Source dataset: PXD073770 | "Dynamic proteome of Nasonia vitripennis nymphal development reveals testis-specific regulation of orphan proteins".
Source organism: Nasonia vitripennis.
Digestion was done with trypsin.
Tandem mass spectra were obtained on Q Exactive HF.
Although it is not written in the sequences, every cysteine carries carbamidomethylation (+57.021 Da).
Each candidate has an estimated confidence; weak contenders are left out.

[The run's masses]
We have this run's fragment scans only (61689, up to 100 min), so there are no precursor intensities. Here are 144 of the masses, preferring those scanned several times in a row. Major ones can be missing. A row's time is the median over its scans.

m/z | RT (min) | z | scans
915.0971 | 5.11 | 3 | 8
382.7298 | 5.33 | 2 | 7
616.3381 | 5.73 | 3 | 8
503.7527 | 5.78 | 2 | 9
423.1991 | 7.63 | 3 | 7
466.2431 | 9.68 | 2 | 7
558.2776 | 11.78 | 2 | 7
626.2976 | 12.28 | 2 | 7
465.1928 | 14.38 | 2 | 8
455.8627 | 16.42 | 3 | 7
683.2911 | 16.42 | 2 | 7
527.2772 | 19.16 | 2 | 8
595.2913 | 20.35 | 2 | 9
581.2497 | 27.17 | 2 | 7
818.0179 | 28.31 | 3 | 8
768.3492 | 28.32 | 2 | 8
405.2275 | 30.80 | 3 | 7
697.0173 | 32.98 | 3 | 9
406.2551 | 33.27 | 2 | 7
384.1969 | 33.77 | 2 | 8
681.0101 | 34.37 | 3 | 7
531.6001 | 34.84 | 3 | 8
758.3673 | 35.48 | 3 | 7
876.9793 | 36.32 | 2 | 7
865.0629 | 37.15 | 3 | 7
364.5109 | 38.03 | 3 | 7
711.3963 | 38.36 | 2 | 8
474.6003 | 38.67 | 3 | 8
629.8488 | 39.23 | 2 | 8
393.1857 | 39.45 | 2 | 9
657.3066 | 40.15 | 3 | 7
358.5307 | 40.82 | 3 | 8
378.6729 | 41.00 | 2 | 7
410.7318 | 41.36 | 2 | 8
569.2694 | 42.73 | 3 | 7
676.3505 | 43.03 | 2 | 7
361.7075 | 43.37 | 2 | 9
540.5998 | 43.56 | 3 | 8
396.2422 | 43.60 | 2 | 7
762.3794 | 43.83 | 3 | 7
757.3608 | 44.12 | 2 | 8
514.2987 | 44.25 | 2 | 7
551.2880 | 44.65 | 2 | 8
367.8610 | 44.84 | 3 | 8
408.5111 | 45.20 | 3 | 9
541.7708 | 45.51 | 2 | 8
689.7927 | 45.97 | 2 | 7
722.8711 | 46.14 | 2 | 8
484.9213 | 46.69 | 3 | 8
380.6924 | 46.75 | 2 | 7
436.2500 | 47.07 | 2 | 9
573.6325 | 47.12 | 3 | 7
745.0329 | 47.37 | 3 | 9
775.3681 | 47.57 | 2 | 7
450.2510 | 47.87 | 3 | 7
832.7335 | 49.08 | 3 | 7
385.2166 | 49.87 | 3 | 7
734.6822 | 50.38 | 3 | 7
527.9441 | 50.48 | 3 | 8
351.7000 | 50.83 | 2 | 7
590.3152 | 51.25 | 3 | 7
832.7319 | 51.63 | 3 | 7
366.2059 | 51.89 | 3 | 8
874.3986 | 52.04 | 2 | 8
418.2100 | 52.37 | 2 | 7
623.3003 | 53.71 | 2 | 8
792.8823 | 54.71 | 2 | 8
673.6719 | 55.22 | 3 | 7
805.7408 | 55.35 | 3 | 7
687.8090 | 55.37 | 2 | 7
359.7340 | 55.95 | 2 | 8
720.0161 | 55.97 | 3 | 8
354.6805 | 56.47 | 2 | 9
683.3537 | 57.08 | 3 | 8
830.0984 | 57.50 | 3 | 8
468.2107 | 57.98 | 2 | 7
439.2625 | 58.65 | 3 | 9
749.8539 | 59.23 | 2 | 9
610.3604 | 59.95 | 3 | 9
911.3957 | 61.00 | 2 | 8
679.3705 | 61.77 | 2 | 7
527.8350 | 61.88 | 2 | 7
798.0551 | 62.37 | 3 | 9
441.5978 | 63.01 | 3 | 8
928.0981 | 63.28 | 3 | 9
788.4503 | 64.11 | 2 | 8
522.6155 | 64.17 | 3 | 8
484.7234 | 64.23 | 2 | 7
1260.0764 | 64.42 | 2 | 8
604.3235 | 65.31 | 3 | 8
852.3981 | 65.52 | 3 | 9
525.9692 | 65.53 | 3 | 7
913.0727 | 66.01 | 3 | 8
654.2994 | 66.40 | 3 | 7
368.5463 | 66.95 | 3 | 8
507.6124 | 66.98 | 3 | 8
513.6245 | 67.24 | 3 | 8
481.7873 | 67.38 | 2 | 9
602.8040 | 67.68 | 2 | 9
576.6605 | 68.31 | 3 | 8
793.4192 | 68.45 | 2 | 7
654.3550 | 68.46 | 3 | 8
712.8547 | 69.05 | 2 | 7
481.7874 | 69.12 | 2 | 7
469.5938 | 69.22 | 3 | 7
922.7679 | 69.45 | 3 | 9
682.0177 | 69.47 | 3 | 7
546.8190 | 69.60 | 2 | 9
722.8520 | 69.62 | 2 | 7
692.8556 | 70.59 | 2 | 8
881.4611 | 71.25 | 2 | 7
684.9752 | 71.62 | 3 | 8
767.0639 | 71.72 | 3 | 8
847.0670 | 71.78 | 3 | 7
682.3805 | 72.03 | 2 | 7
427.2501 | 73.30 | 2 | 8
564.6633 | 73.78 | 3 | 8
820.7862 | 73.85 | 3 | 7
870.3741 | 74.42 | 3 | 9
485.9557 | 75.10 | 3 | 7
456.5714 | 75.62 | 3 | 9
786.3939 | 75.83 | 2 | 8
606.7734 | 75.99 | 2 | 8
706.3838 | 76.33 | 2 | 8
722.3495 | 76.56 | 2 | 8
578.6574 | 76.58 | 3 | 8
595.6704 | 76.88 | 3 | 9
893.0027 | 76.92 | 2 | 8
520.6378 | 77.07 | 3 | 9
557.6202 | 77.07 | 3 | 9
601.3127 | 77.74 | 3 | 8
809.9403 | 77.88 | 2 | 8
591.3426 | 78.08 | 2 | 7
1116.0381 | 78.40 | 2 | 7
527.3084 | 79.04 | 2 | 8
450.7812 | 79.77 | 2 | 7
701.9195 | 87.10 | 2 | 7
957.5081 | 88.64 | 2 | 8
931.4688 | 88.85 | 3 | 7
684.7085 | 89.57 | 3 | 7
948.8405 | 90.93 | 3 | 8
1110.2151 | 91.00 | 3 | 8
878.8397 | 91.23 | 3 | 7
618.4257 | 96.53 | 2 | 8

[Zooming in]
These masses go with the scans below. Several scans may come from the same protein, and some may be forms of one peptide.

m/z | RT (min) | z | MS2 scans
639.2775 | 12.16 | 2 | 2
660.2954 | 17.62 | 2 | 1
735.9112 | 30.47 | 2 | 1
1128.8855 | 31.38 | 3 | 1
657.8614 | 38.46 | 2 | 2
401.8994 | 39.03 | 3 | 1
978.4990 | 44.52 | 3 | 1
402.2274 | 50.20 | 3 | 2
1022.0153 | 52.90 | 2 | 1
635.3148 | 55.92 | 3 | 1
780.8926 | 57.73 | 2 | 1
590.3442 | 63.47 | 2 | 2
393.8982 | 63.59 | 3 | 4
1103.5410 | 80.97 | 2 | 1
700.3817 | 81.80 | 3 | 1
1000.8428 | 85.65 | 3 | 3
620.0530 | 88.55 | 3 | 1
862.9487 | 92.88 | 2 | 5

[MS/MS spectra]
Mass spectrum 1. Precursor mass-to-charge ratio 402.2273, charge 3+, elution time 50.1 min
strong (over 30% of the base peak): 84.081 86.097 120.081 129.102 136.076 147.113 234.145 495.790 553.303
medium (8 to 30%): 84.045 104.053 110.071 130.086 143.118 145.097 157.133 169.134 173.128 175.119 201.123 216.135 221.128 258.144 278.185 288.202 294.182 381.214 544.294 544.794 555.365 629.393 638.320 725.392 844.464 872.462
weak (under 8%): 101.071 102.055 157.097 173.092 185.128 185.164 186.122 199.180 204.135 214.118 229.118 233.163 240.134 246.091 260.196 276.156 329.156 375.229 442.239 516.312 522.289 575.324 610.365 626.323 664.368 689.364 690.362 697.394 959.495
Fragment annotation:
- y(10)++, 553.303
- immonium L/I, 86.097
- immonium F, 120.081
- y(1)-H2O+, 129.102
- y(1)+, 147.113
- y(2)+, 234.145
- immonium K-NH3, 84.081
- y(9)++, 495.790
- b(7)+, 725.392
- y(1)-NH3+, 130.086
- y(3)+, 381.214
- y(10)-NH3++, 544.794
- y(2)-H2O+, 216.135
- y(10)-H2O++, 544.294
- a(7)+, 697.394
- y(6)+, 664.368
- int(N[Deamidated]GR), 329.156
- int(N[Deamidated]GRI), 442.239
Possible peptides:
1. VN[Deamidated]GRIPSVFSK: 98%

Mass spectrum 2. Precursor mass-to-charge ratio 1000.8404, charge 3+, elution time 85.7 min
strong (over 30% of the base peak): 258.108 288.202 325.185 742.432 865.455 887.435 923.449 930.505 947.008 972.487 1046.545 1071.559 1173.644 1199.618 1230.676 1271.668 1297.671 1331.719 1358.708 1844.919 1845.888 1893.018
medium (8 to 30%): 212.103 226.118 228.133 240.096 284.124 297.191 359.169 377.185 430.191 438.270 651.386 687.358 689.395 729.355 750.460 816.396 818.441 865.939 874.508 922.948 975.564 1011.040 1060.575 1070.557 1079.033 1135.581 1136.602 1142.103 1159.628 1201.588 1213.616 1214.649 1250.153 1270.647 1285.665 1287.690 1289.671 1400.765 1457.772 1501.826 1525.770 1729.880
Fragment annotation:
- y(16)++, 947.008
- y(20)++, 1199.618
- y(16)+, 1893.018
- int(VQP), 325.185
- y(9)+, 1046.545
- y(11)+, 1287.690
- y(21)++, 1250.153
- y(17)++, 1011.040
- y(10)+, 1159.628
- y(13)+, 1501.826
- y(19)++, 1142.103
- y(22)++, 1285.665
- y(11)-NH3+, 1270.647
- y(18)++, 1060.575
- b(3)-H2O+, 284.124
- y(12)+, 1400.765
- b(4)+, 430.191
- y(6)+, 689.395
- y(7)+, 818.441
Possible peptides:
1. ATEQATDYVQPFFTLQLDIEKAESVR as its M+1 isotope: 99%

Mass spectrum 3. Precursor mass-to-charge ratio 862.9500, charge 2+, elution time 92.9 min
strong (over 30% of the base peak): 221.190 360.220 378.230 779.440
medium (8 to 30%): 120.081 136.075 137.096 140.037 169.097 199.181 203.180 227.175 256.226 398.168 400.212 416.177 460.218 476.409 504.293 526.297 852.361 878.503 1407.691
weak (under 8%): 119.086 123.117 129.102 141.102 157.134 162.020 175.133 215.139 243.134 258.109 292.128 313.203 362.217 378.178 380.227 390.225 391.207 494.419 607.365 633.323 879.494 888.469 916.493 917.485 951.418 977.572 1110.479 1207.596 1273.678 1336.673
Fragment annotation: none made
Possible peptides: unassigned

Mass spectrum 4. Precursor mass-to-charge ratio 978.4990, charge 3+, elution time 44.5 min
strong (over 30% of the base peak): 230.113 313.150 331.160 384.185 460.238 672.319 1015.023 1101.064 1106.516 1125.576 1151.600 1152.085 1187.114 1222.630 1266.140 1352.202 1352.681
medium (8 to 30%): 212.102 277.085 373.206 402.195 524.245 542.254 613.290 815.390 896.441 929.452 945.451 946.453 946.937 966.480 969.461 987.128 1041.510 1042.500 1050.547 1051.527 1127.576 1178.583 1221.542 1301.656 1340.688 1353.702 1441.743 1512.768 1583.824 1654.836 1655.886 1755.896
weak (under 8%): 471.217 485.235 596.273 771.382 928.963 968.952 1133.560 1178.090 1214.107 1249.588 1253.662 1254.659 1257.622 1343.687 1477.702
Fragment annotation: none made
Possible peptides: unknown

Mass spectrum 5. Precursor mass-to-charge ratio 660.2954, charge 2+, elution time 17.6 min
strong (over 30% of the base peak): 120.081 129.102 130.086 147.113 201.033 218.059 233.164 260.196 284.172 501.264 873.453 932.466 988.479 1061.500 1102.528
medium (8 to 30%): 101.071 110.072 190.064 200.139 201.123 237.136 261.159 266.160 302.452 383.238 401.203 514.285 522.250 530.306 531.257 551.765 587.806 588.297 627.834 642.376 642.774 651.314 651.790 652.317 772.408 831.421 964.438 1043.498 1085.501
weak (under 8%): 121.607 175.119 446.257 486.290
Fragment annotation:
- y(1)-H2O+, 129.102
- b(2)+, 218.059
- y(2)+, 284.172
- y(1)+, 147.113
- y(9)+, 1102.528
- immonium F, 120.081
- y(1)-NH3+, 130.086
- y(7)+, 873.453
- y(8)+, 988.479
- y(2)-H2O+, 266.160
- immonium H, 110.072
- y(9)++, 551.765
- a(2)+, 190.064
- y(6)+, 772.408
- y(3)+, 383.238
- y(4)+, 530.306
- y(9)-NH3+, 1085.501
- int(VH), 237.136
- immonium Q, 101.071
Possible peptides:
1. GCNDTNQFVHK: 99%

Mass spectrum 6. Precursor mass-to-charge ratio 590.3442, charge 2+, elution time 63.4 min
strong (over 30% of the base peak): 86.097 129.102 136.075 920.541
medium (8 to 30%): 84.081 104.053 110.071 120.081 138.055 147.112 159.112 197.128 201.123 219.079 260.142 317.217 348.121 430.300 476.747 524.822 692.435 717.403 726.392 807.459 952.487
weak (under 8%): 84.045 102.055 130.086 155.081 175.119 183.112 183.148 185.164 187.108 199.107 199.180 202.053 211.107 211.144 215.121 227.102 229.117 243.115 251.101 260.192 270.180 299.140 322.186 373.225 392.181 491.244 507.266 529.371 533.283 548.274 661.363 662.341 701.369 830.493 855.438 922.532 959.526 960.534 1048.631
Fragment annotation:
- y(1)-H2O+, 129.102
- y(8)+, 920.541
- immonium L/I, 86.097
- immonium Y, 136.075
- immonium K-NH3, 84.081
- y(7)+, 807.459
- immonium M, 104.053
- y(9)++, 524.822
- y(1)+, 147.112
- b(2)+, 260.142
- y(3)+, 317.217
- y(4)+, 430.300
- y(6)+, 692.435
- b(3)+, 373.225
- y(1)-NH3+, 130.086
- int(VLG), 270.180
- y(9)+, 1048.631
- y(5)+, 529.371
- int(LDY), 392.181
- b(2)-NH3+, 243.115
Possible peptides:
1. MKLDYVLGLK: 99%
Probable second peptide in the scan: AM[Oxidation]ELPIFGQR, 2+, precursor 589.30. Ions: y(1)+ 175.119, b(2)+ 219.079, b(3)+ 348.121, y(4)+ 507.266, y(6)+ 717.403, y(8)+ 959.526

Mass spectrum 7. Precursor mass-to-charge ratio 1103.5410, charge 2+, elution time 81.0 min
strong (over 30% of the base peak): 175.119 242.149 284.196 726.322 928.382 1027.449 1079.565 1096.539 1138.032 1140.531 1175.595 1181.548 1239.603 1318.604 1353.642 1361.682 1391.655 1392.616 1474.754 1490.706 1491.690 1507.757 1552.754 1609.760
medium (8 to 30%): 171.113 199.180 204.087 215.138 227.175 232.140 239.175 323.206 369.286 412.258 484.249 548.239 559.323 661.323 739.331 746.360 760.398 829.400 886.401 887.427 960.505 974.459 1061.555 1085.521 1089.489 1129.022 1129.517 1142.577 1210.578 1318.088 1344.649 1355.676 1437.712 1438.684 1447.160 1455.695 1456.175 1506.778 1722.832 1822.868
Fragment annotation:
- y(9)+, 1096.539
- y(1)+, 175.119
- y(13)+, 1552.754
- y(14)+, 1609.760
- y(10)+, 1210.578
- y(7)+, 886.401
- y(6)+, 739.331
- y(15)+, 1722.832
- b(5)+, 484.249
- y(4)-NH3+, 548.239
- y(12)+, 1437.712
Possible peptides:
1. LANNALGDNLNPIFSSNEFR: 90%

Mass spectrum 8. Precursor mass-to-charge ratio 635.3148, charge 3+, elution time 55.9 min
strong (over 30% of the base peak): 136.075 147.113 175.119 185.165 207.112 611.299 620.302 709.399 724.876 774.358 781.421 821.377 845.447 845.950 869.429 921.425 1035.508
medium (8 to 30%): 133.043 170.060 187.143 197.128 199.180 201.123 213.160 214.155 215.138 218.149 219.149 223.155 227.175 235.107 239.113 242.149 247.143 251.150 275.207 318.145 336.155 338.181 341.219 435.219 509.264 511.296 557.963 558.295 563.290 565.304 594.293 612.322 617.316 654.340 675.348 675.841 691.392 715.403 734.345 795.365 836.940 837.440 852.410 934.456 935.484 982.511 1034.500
Fragment annotation: none made
Possible peptides: none found

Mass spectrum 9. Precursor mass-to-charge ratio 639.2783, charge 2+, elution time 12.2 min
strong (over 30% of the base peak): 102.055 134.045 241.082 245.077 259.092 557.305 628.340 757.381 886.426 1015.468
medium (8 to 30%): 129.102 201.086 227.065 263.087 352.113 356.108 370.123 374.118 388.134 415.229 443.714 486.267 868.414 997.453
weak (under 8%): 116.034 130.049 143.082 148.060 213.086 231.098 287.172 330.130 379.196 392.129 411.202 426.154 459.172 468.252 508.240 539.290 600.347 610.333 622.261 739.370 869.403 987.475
Fragment annotation:
- y(2)-H2O+, 245.077
- immonium E, 102.055
- b(10)+, 886.426
- b(11)+, 1015.468
- b(9)+, 757.381
- int(EE-H2O), 241.082
- int(EE), 259.092
- b(8)+, 628.340
- y(1)+, 134.045
- b(7)+, 557.305
- y(2)+, 263.087
- b(6)+, 486.267
- int(EEE-H2O), 370.123
- b(5)+, 415.229
- b(11)-H2O+, 997.453
- int(EEE), 388.134
- b(10)++, 443.714
- b(10)-H2O+, 868.414
- y(3)-H2O+, 374.118
- int(AE), 201.086
- b(9)-H2O+, 739.370
- b(9)++, 379.196
- int(AEE), 330.130
- y(3)+, 392.129
- b(6)-H2O+, 468.252
- b(3)+, 287.172
- a(8)+, 600.347
- b(8)-H2O+, 610.333
- int(EE-CO), 231.098
- b(10)-NH3+, 869.403
- int(AEEE), 459.172
- b(7)-H2O+, 539.290
- b(11)++, 508.240
- y(1)-H2O+, 116.034
- a(11)+, 987.475
- int(AA), 143.082
Possible peptides:
1. KGTGAAAAEEEED: 99%

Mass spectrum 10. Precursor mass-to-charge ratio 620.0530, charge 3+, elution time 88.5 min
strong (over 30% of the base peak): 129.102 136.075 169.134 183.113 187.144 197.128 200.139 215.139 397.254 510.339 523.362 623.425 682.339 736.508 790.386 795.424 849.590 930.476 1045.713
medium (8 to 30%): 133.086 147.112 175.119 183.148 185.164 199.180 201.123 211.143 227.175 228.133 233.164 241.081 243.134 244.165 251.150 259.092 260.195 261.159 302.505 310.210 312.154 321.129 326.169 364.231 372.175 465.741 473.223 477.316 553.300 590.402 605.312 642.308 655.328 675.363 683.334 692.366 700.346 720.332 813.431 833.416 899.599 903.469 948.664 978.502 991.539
Fragment annotation:
- y(9)+, 1045.713
- y(7)+, 849.590
- y(6)+, 736.508
- b(6)-H2O+, 682.339
- int(TL-CO), 187.144
- y(5)+, 623.425
- y(9)++, 523.362
- a(2)+, 200.139
- b(7)-H2O+, 795.424
- int(PV), 197.128
- int(PV-CO), 169.134
- y(4)+, 510.339
- int(VT-H2O), 183.113
- int(TL), 215.139
- y(3)+, 397.254
- y(1)-H2O+, 129.102
- b(6)+, 700.346
- y(1)+, 147.112
- y(8)+, 948.664
- int(LP-CO), 183.148
- int(LEE), 372.175
- int(LH), 251.150
- int(EE), 259.092
- int(IL-CO), 199.180
- int(LE), 243.134
- b(3)-NH3+, 312.154
- b(7)+, 813.431
- int(LPV), 310.210
- y(2)+, 260.195
- int(TLEE), 473.223
- int(VT), 201.123
- b(2)+, 228.133
- b(9)-H2O+, 991.539
- int(LILH), 477.316
- int(ILH), 364.231
- b(5)-H2O+, 553.300
- int(LP), 211.143
- int(EE-H2O), 241.081
- int(IL), 227.175
Possible peptides:
1. QVTLEELPVILILHLK: 99%

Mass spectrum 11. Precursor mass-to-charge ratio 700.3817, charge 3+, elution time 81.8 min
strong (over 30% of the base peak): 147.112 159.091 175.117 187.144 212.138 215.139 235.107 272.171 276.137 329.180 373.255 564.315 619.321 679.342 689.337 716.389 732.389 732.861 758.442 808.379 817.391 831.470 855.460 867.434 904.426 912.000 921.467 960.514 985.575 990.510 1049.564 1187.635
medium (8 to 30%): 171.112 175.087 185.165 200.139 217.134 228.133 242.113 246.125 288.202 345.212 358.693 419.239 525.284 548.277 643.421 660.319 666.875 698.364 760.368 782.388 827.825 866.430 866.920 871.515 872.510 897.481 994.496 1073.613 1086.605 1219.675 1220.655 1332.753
Fragment annotation:
- y(7)+, 921.467
- y(1)+, 175.117
- y(7)-NH3+, 904.426
- y(15)++, 912.000
- y(6)+, 808.379
- b(9)+, 1049.564
- y(4)+, 564.315
- y(14)++, 855.460
- b(9)-CH4SO+, 985.575
- y(5)+, 679.342
- b(2)-CH4SO+, 212.138
- b(2)+, 276.137
- y(10)+, 1219.675
- b(9)++, 525.284
- y(11)+, 1332.753
- y(11)++, 666.875
Possible peptides:
1. M[Oxidation]KLDYVLGLKIEDFLER as its M+1 isotope: 99%

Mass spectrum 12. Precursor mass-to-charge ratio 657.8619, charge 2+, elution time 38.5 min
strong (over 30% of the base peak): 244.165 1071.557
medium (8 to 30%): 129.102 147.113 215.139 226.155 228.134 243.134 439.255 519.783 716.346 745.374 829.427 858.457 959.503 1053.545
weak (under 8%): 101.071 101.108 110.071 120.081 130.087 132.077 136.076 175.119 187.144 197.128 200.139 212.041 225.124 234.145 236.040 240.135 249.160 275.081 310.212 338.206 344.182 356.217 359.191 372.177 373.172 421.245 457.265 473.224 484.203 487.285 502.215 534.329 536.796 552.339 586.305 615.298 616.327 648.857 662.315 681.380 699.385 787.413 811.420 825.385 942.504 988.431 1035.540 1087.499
Fragment annotation:
- y(2)+, 244.165
- b(9)+, 1071.557
- a(2)+, 215.139
- y(1)-H2O+, 129.102
- b(2)+, 243.134
- y(8)+, 959.503
- y(1)+, 147.113
- b(9)-H2O+, 1053.545
- y(2)-H2O+, 226.155
- b(4)-H2O+, 439.255
- y(6)+, 745.374
- y(7)+, 858.457
- y(5)+, 616.327
- int(EEKD), 502.215
- b(4)+, 457.265
- y(1)-NH3+, 130.087
- b(2)-H2O+, 225.124
- b(3)+, 356.217
- b(5)-H2O+, 552.339
- y(4)+, 487.285
- immonium K, 101.108
- int(EKD), 373.172
- b(3)-H2O+, 338.206
- precursor-H2O++, 648.857
- int(TLE), 344.182
- y(3)+, 359.191
- int(LEE), 372.177
- int(TLEE), 473.224
- b(6)+, 699.385
- b(6)-H2O+, 681.380
- y(9)++, 536.796
Possible peptides:
1. ELLTLEEKDPK: 99%

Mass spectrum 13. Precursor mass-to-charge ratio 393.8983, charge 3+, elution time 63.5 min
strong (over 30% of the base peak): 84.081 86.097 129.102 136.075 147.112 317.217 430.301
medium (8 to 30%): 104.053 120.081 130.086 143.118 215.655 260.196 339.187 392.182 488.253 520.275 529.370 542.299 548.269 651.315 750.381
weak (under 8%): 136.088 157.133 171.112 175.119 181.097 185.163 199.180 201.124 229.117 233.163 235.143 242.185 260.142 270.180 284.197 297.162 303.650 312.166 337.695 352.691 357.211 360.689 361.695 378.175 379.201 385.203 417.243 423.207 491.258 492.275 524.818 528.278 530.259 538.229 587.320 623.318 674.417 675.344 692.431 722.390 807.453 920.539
Same neutral mass as scan 6, in a different charge state and at about the same time. Shared peaks include scan 6's y(1)+, y(3)+, y(4)+, y(5)+, y(6)+, y(7)+, y(8)+ and y(9)++.
Fragment annotation:
- y(4)+, 430.301
- immonium L/I, 86.097
- y(1)+, 147.112
- y(3)+, 317.217
- immonium Y, 136.075
- y(1)-H2O+, 129.102
- immonium K-NH3, 84.081
- y(1)-NH3+, 130.086
- b(5)+, 651.315
- y(2)+, 260.196
- immonium M, 104.053
- b(6)+, 750.381
- y(5)+, 529.370
- b(4)+, 488.253
- int(LG-CO), 143.118
- int(KLDY), 520.275
- int(LDY), 392.182
- y(4)++, 215.655
- int(LG), 171.112
- int(VLG), 270.180
- int(LD), 229.117
- a(5)+, 623.318
- b(2)+, 260.142
- y(7)+, 807.453
- y(2)-H2O+, 242.185
- y(6)+, 692.431
- int(LGL), 284.197
- y(9)++, 524.818
- int(KLD), 357.211
- a(6)+, 722.390
- y(8)+, 920.539
- int(LD-CO), 201.124
Possible peptides:
1. MKLDYVLGLK: 99%

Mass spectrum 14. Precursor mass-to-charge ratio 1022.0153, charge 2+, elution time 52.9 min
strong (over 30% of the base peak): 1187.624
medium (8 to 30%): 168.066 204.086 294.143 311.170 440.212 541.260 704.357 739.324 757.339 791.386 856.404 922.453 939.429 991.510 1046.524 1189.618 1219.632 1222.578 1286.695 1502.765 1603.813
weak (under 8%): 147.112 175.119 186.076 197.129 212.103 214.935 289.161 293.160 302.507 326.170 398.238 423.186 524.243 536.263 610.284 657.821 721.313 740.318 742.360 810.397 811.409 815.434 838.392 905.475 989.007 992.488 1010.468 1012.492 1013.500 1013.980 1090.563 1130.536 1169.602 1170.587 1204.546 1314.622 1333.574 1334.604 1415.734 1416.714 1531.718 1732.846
Fragment annotation:
- y(12)+, 1187.624
- y(7)+, 704.357
- y(8)+, 791.386
- b(8)+, 856.404
- y(13)+, 1286.695
- b(4)+, 440.212
- b(7)-H2O+, 739.324
- b(7)+, 757.339
- b(3)+, 311.170
- y(10)+, 991.510
- y(16)+, 1603.813
- b(3)-NH3+, 294.143
- b(5)+, 541.260
- y(15)+, 1502.765
- b(8)-H2O+, 838.392
- y(17)+, 1732.846
- b(2)+, 212.103
- y(14)+, 1415.734
- b(4)-NH3+, 423.186
- b(7)-NH3+, 740.318
- b(6)-H2O+, 610.284
- precursor-NH3++, 1013.500
- int(PVE), 326.170
- y(1)+, 147.112
- y(12)-H2O+, 1169.602
- b(3)-H2O+, 293.160
- y(12)-NH3+, 1170.587
- int(PV), 197.129
- y(11)+, 1090.563
- y(5)+, 536.263
Possible peptides:
1. NPVETSEVPVSISPANTSSK: 99%

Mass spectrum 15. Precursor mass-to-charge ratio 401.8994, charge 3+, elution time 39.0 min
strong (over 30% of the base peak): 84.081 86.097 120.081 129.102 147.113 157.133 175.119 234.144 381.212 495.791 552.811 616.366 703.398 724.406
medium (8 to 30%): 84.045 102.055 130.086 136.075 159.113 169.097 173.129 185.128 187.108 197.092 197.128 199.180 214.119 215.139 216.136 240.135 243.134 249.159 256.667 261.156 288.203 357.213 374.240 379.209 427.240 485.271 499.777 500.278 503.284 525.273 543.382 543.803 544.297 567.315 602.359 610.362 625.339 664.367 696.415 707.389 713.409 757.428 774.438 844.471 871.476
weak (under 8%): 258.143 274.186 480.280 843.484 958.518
Against scan 1, the neutral mass is about 0.98 Da lighter. Shared peaks include that scan's y(1)+, y(2)+, y(3)+, y(6)+ and y(9)++. Shifted by that mass, divided by the ion's charge: scan 1's b(7)+ to 724.406, y(10)++ to 552.811.
Fragment annotation:
- y(10)++, 552.811
- immonium L/I, 86.097
- y(1)-H2O+, 129.102
- y(1)+, 147.113
- immonium F, 120.081
- y(2)+, 234.144
- immonium K-NH3, 84.081
- y(9)++, 495.791
- y(3)+, 381.212
- b(7)+, 724.406
- y(1)-NH3+, 130.086
- y(10)-NH3++, 544.297
- y(6)+, 664.367
- y(2)-H2O+, 216.136
- y(5)+, 567.315
- b(2)-NH3+, 197.092
- y(10)-H2O++, 543.803
- b(4)+, 427.240
- a(7)+, 696.415
- b(2)+, 214.119
- b(7)-NH3+, 707.389
- y(4)+, 480.280
Possible peptides:
1. VNGRIPSVFSK: 99%
Probable second peptide in the scan: VSLELGGK, 2+, precursor 401.74. Ions: b(2)+ 187.108, y(3)+ 261.156, y(4)+ 374.240, y(5)+ 503.284, y(6)+ 616.366, y(7)+ 703.398

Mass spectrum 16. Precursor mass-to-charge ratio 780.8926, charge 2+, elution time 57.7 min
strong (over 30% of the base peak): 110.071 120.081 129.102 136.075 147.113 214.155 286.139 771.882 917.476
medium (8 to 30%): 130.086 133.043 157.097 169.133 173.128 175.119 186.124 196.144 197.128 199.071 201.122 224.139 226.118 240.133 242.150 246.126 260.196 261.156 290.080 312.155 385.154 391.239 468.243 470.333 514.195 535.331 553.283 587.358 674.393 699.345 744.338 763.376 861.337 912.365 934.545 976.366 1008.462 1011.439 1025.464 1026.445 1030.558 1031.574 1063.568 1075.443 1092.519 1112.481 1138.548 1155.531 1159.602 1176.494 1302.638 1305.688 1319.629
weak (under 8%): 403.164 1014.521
Fragment annotation:
- y(1)-H2O+, 129.102
- y(1)+, 147.113
- a(2)+, 214.155
- y(8)+, 917.476
- precursor-H2O++, 771.882
- y(2)+, 260.196
- y(11)+, 1319.629
- b(3)-NH3+, 385.154
- y(5)+, 587.358
- y(1)-NH3+, 130.086
- y(6)+, 674.393
- y(9)+, 1030.558
- immonium C(cam), 133.043
- b(2)+, 242.150
- y(10)+, 1159.602
- y(3)+, 391.239
- b(4)-NH3+, 514.195
- b(2)-H2O+, 224.139
- int(ICE), 403.164
Possible peptides:
1. QICEINESPVMLK: 99%

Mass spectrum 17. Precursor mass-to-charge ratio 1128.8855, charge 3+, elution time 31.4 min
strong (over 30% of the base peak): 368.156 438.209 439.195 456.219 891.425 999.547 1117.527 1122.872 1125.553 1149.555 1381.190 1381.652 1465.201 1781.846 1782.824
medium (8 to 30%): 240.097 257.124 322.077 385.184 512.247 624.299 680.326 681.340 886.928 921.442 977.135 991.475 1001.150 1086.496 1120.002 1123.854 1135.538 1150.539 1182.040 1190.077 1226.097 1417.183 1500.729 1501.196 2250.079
Fragment annotation:
- y(29)++, 1465.201
- b(28)-H2O++, 1381.652
- y(22)++, 1125.553
- b(3)-NH3+, 368.156
- y(27)++, 1381.190
- b(4)-NH3+, 439.195
- y(17)++, 891.425
- b(11)-H2O+, 1117.527
- b(4)+, 456.219
- precursor-H2O+++, 1122.872
- b(4)-H2O+, 438.209
- y(17)+, 1781.846
- b(3)+, 385.184
- b(2)+, 257.124
- b(11)+, 1135.538
- int(PSQAQ), 512.247
- y(30)++, 1500.729
- y(22)+, 2250.079
- b(6)+, 624.299
- b(2)-NH3+, 240.097
Possible peptides:
1. QQQAPAPSQAQPATAQPAQQSANHSNAATELSR: 60%

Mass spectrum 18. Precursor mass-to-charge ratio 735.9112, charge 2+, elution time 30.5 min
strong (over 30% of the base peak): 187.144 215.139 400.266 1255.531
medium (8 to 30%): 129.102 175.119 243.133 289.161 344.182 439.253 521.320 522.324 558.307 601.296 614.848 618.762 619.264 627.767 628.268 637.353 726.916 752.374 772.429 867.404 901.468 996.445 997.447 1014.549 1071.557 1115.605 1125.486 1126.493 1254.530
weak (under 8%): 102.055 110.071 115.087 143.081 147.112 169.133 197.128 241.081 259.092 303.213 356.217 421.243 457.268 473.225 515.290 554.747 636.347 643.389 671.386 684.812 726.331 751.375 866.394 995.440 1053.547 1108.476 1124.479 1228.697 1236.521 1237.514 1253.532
Relative to scan 12, the neutral mass is about 156.10 Da heavier. The peaks in common include scan 12's b(2)+, b(3)+, b(4)+ and b(9)+. Shifted by that mass: scan 12's y(1)+ to 303.213 (y(2)+ here), y(2)+ to 400.266 (y(3)+ here), y(3)+ to 515.290 (y(4)+ here), y(4)+ to 643.389 (y(5)+ here), y(5)+ to 772.429 (y(6)+ here).
Fragment annotation:
- a(2)+, 215.139
- y(3)+, 400.266
- y(1)+, 175.119
- b(2)+, 243.133
- y(7)+, 901.468
- y(9)+, 1115.605
- precursor-H2O++, 726.916
- b(9)+, 1071.557
- y(10)++, 614.848
- int(TLE), 344.182
- y(8)+, 1014.549
- b(4)-H2O+, 439.253
- y(9)++, 558.307
- y(6)+, 772.429
- a(1)+, 102.055
- b(9)-H2O+, 1053.547
- y(4)+, 515.290
- b(4)+, 457.268
- y(5)+, 643.389
- b(3)+, 356.217
- y(10)+, 1228.697
- y(11)++, 671.386
- y(2)+, 303.213
- int(TLEE), 473.225
Possible peptides:
1. ELLTLEEKDPKR: 99%

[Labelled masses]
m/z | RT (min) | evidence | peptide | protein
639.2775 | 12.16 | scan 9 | KGTGAAAAEEEED | Small ribosomal subunit protein uS4 (A0A7M7G9P8)
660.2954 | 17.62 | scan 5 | GCNDTNQFVHK | COP9 signalosome complex subunit 6 (A0A7M7GBS3)
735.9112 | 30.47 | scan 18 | ELLTLEEKDPKR | Small ribosomal subunit protein uS4 (A0A7M7G9P8)
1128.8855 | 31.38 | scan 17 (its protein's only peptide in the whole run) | QQQAPAPSQAQPATAQPAQQSANHSNAATELSR (uncertain) | Protein neuralized (A0A7M7Q0T5), if the peptide is right (rests on one peptide)
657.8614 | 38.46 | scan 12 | ELLTLEEKDPK | Small ribosomal subunit protein uS4 (A0A7M7G9P8)
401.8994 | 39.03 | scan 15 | VNGRIPSVFSK | Small ribosomal subunit protein uS4 (A0A7M7G9P8)
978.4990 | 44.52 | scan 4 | unassigned | -
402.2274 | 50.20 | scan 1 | VN[Deamidated]GRIPSVFSK | Small ribosomal subunit protein uS4 (A0A7M7G9P8)
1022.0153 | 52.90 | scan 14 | NPVETSEVPVSISPANTSSK | ubiquitinyl hydrolase 1 (A0A7M7ISG9)
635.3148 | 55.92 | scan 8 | unassigned | -
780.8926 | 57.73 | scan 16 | QICEINESPVMLK | COP9 signalosome complex subunit 6 (A0A7M7GBS3)
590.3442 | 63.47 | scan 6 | MKLDYVLGLK | Small ribosomal subunit protein uS4 (A0A7M7G9P8)
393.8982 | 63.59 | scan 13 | MKLDYVLGLK | Small ribosomal subunit protein uS4 (A0A7M7G9P8)
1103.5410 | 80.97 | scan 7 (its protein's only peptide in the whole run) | LANNALGDNLNPIFSSNEFR | Chaoptin (A0A7M7GDB0) (rests on one peptide)
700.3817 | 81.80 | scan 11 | M[Oxidation]KLDYVLGLKIEDFLER as its M+1 isotope | Small ribosomal subunit protein uS4 (A0A7M7G9P8)
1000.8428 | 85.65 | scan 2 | ATEQATDYVQPFFTLQLDIEKAESVR as its M+1 isotope | ubiquitinyl hydrolase 1 (A0A7M7ISG9)
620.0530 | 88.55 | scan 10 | QVTLEELPVILILHLK | ubiquitinyl hydrolase 1 (A0A7M7ISG9)
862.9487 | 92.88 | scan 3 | unassigned | -

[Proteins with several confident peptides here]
- Scans 1, 6, 9, 11, 12, 13, 15 and 18: 6 peptides of Small ribosomal subunit protein uS4 (100115465, A0A7M7G9P8). These scans cover residues 2-12, 60-71, 93-109 and 181-193 of its 193 residues.
- Scans 2, 10 and 14: 3 peptides of ubiquitinyl hydrolase 1 (100114334, A0A7M7ISG9). These scans cover residues 429-448, 746-771 and 800-815 of its 936 residues.
- Scans 5 and 16: 2 peptides of COP9 signalosome complex subunit 6 (100122872, A0A7M7GBS3). These scans cover residues 174-186 and 332-342 of its 361 residues.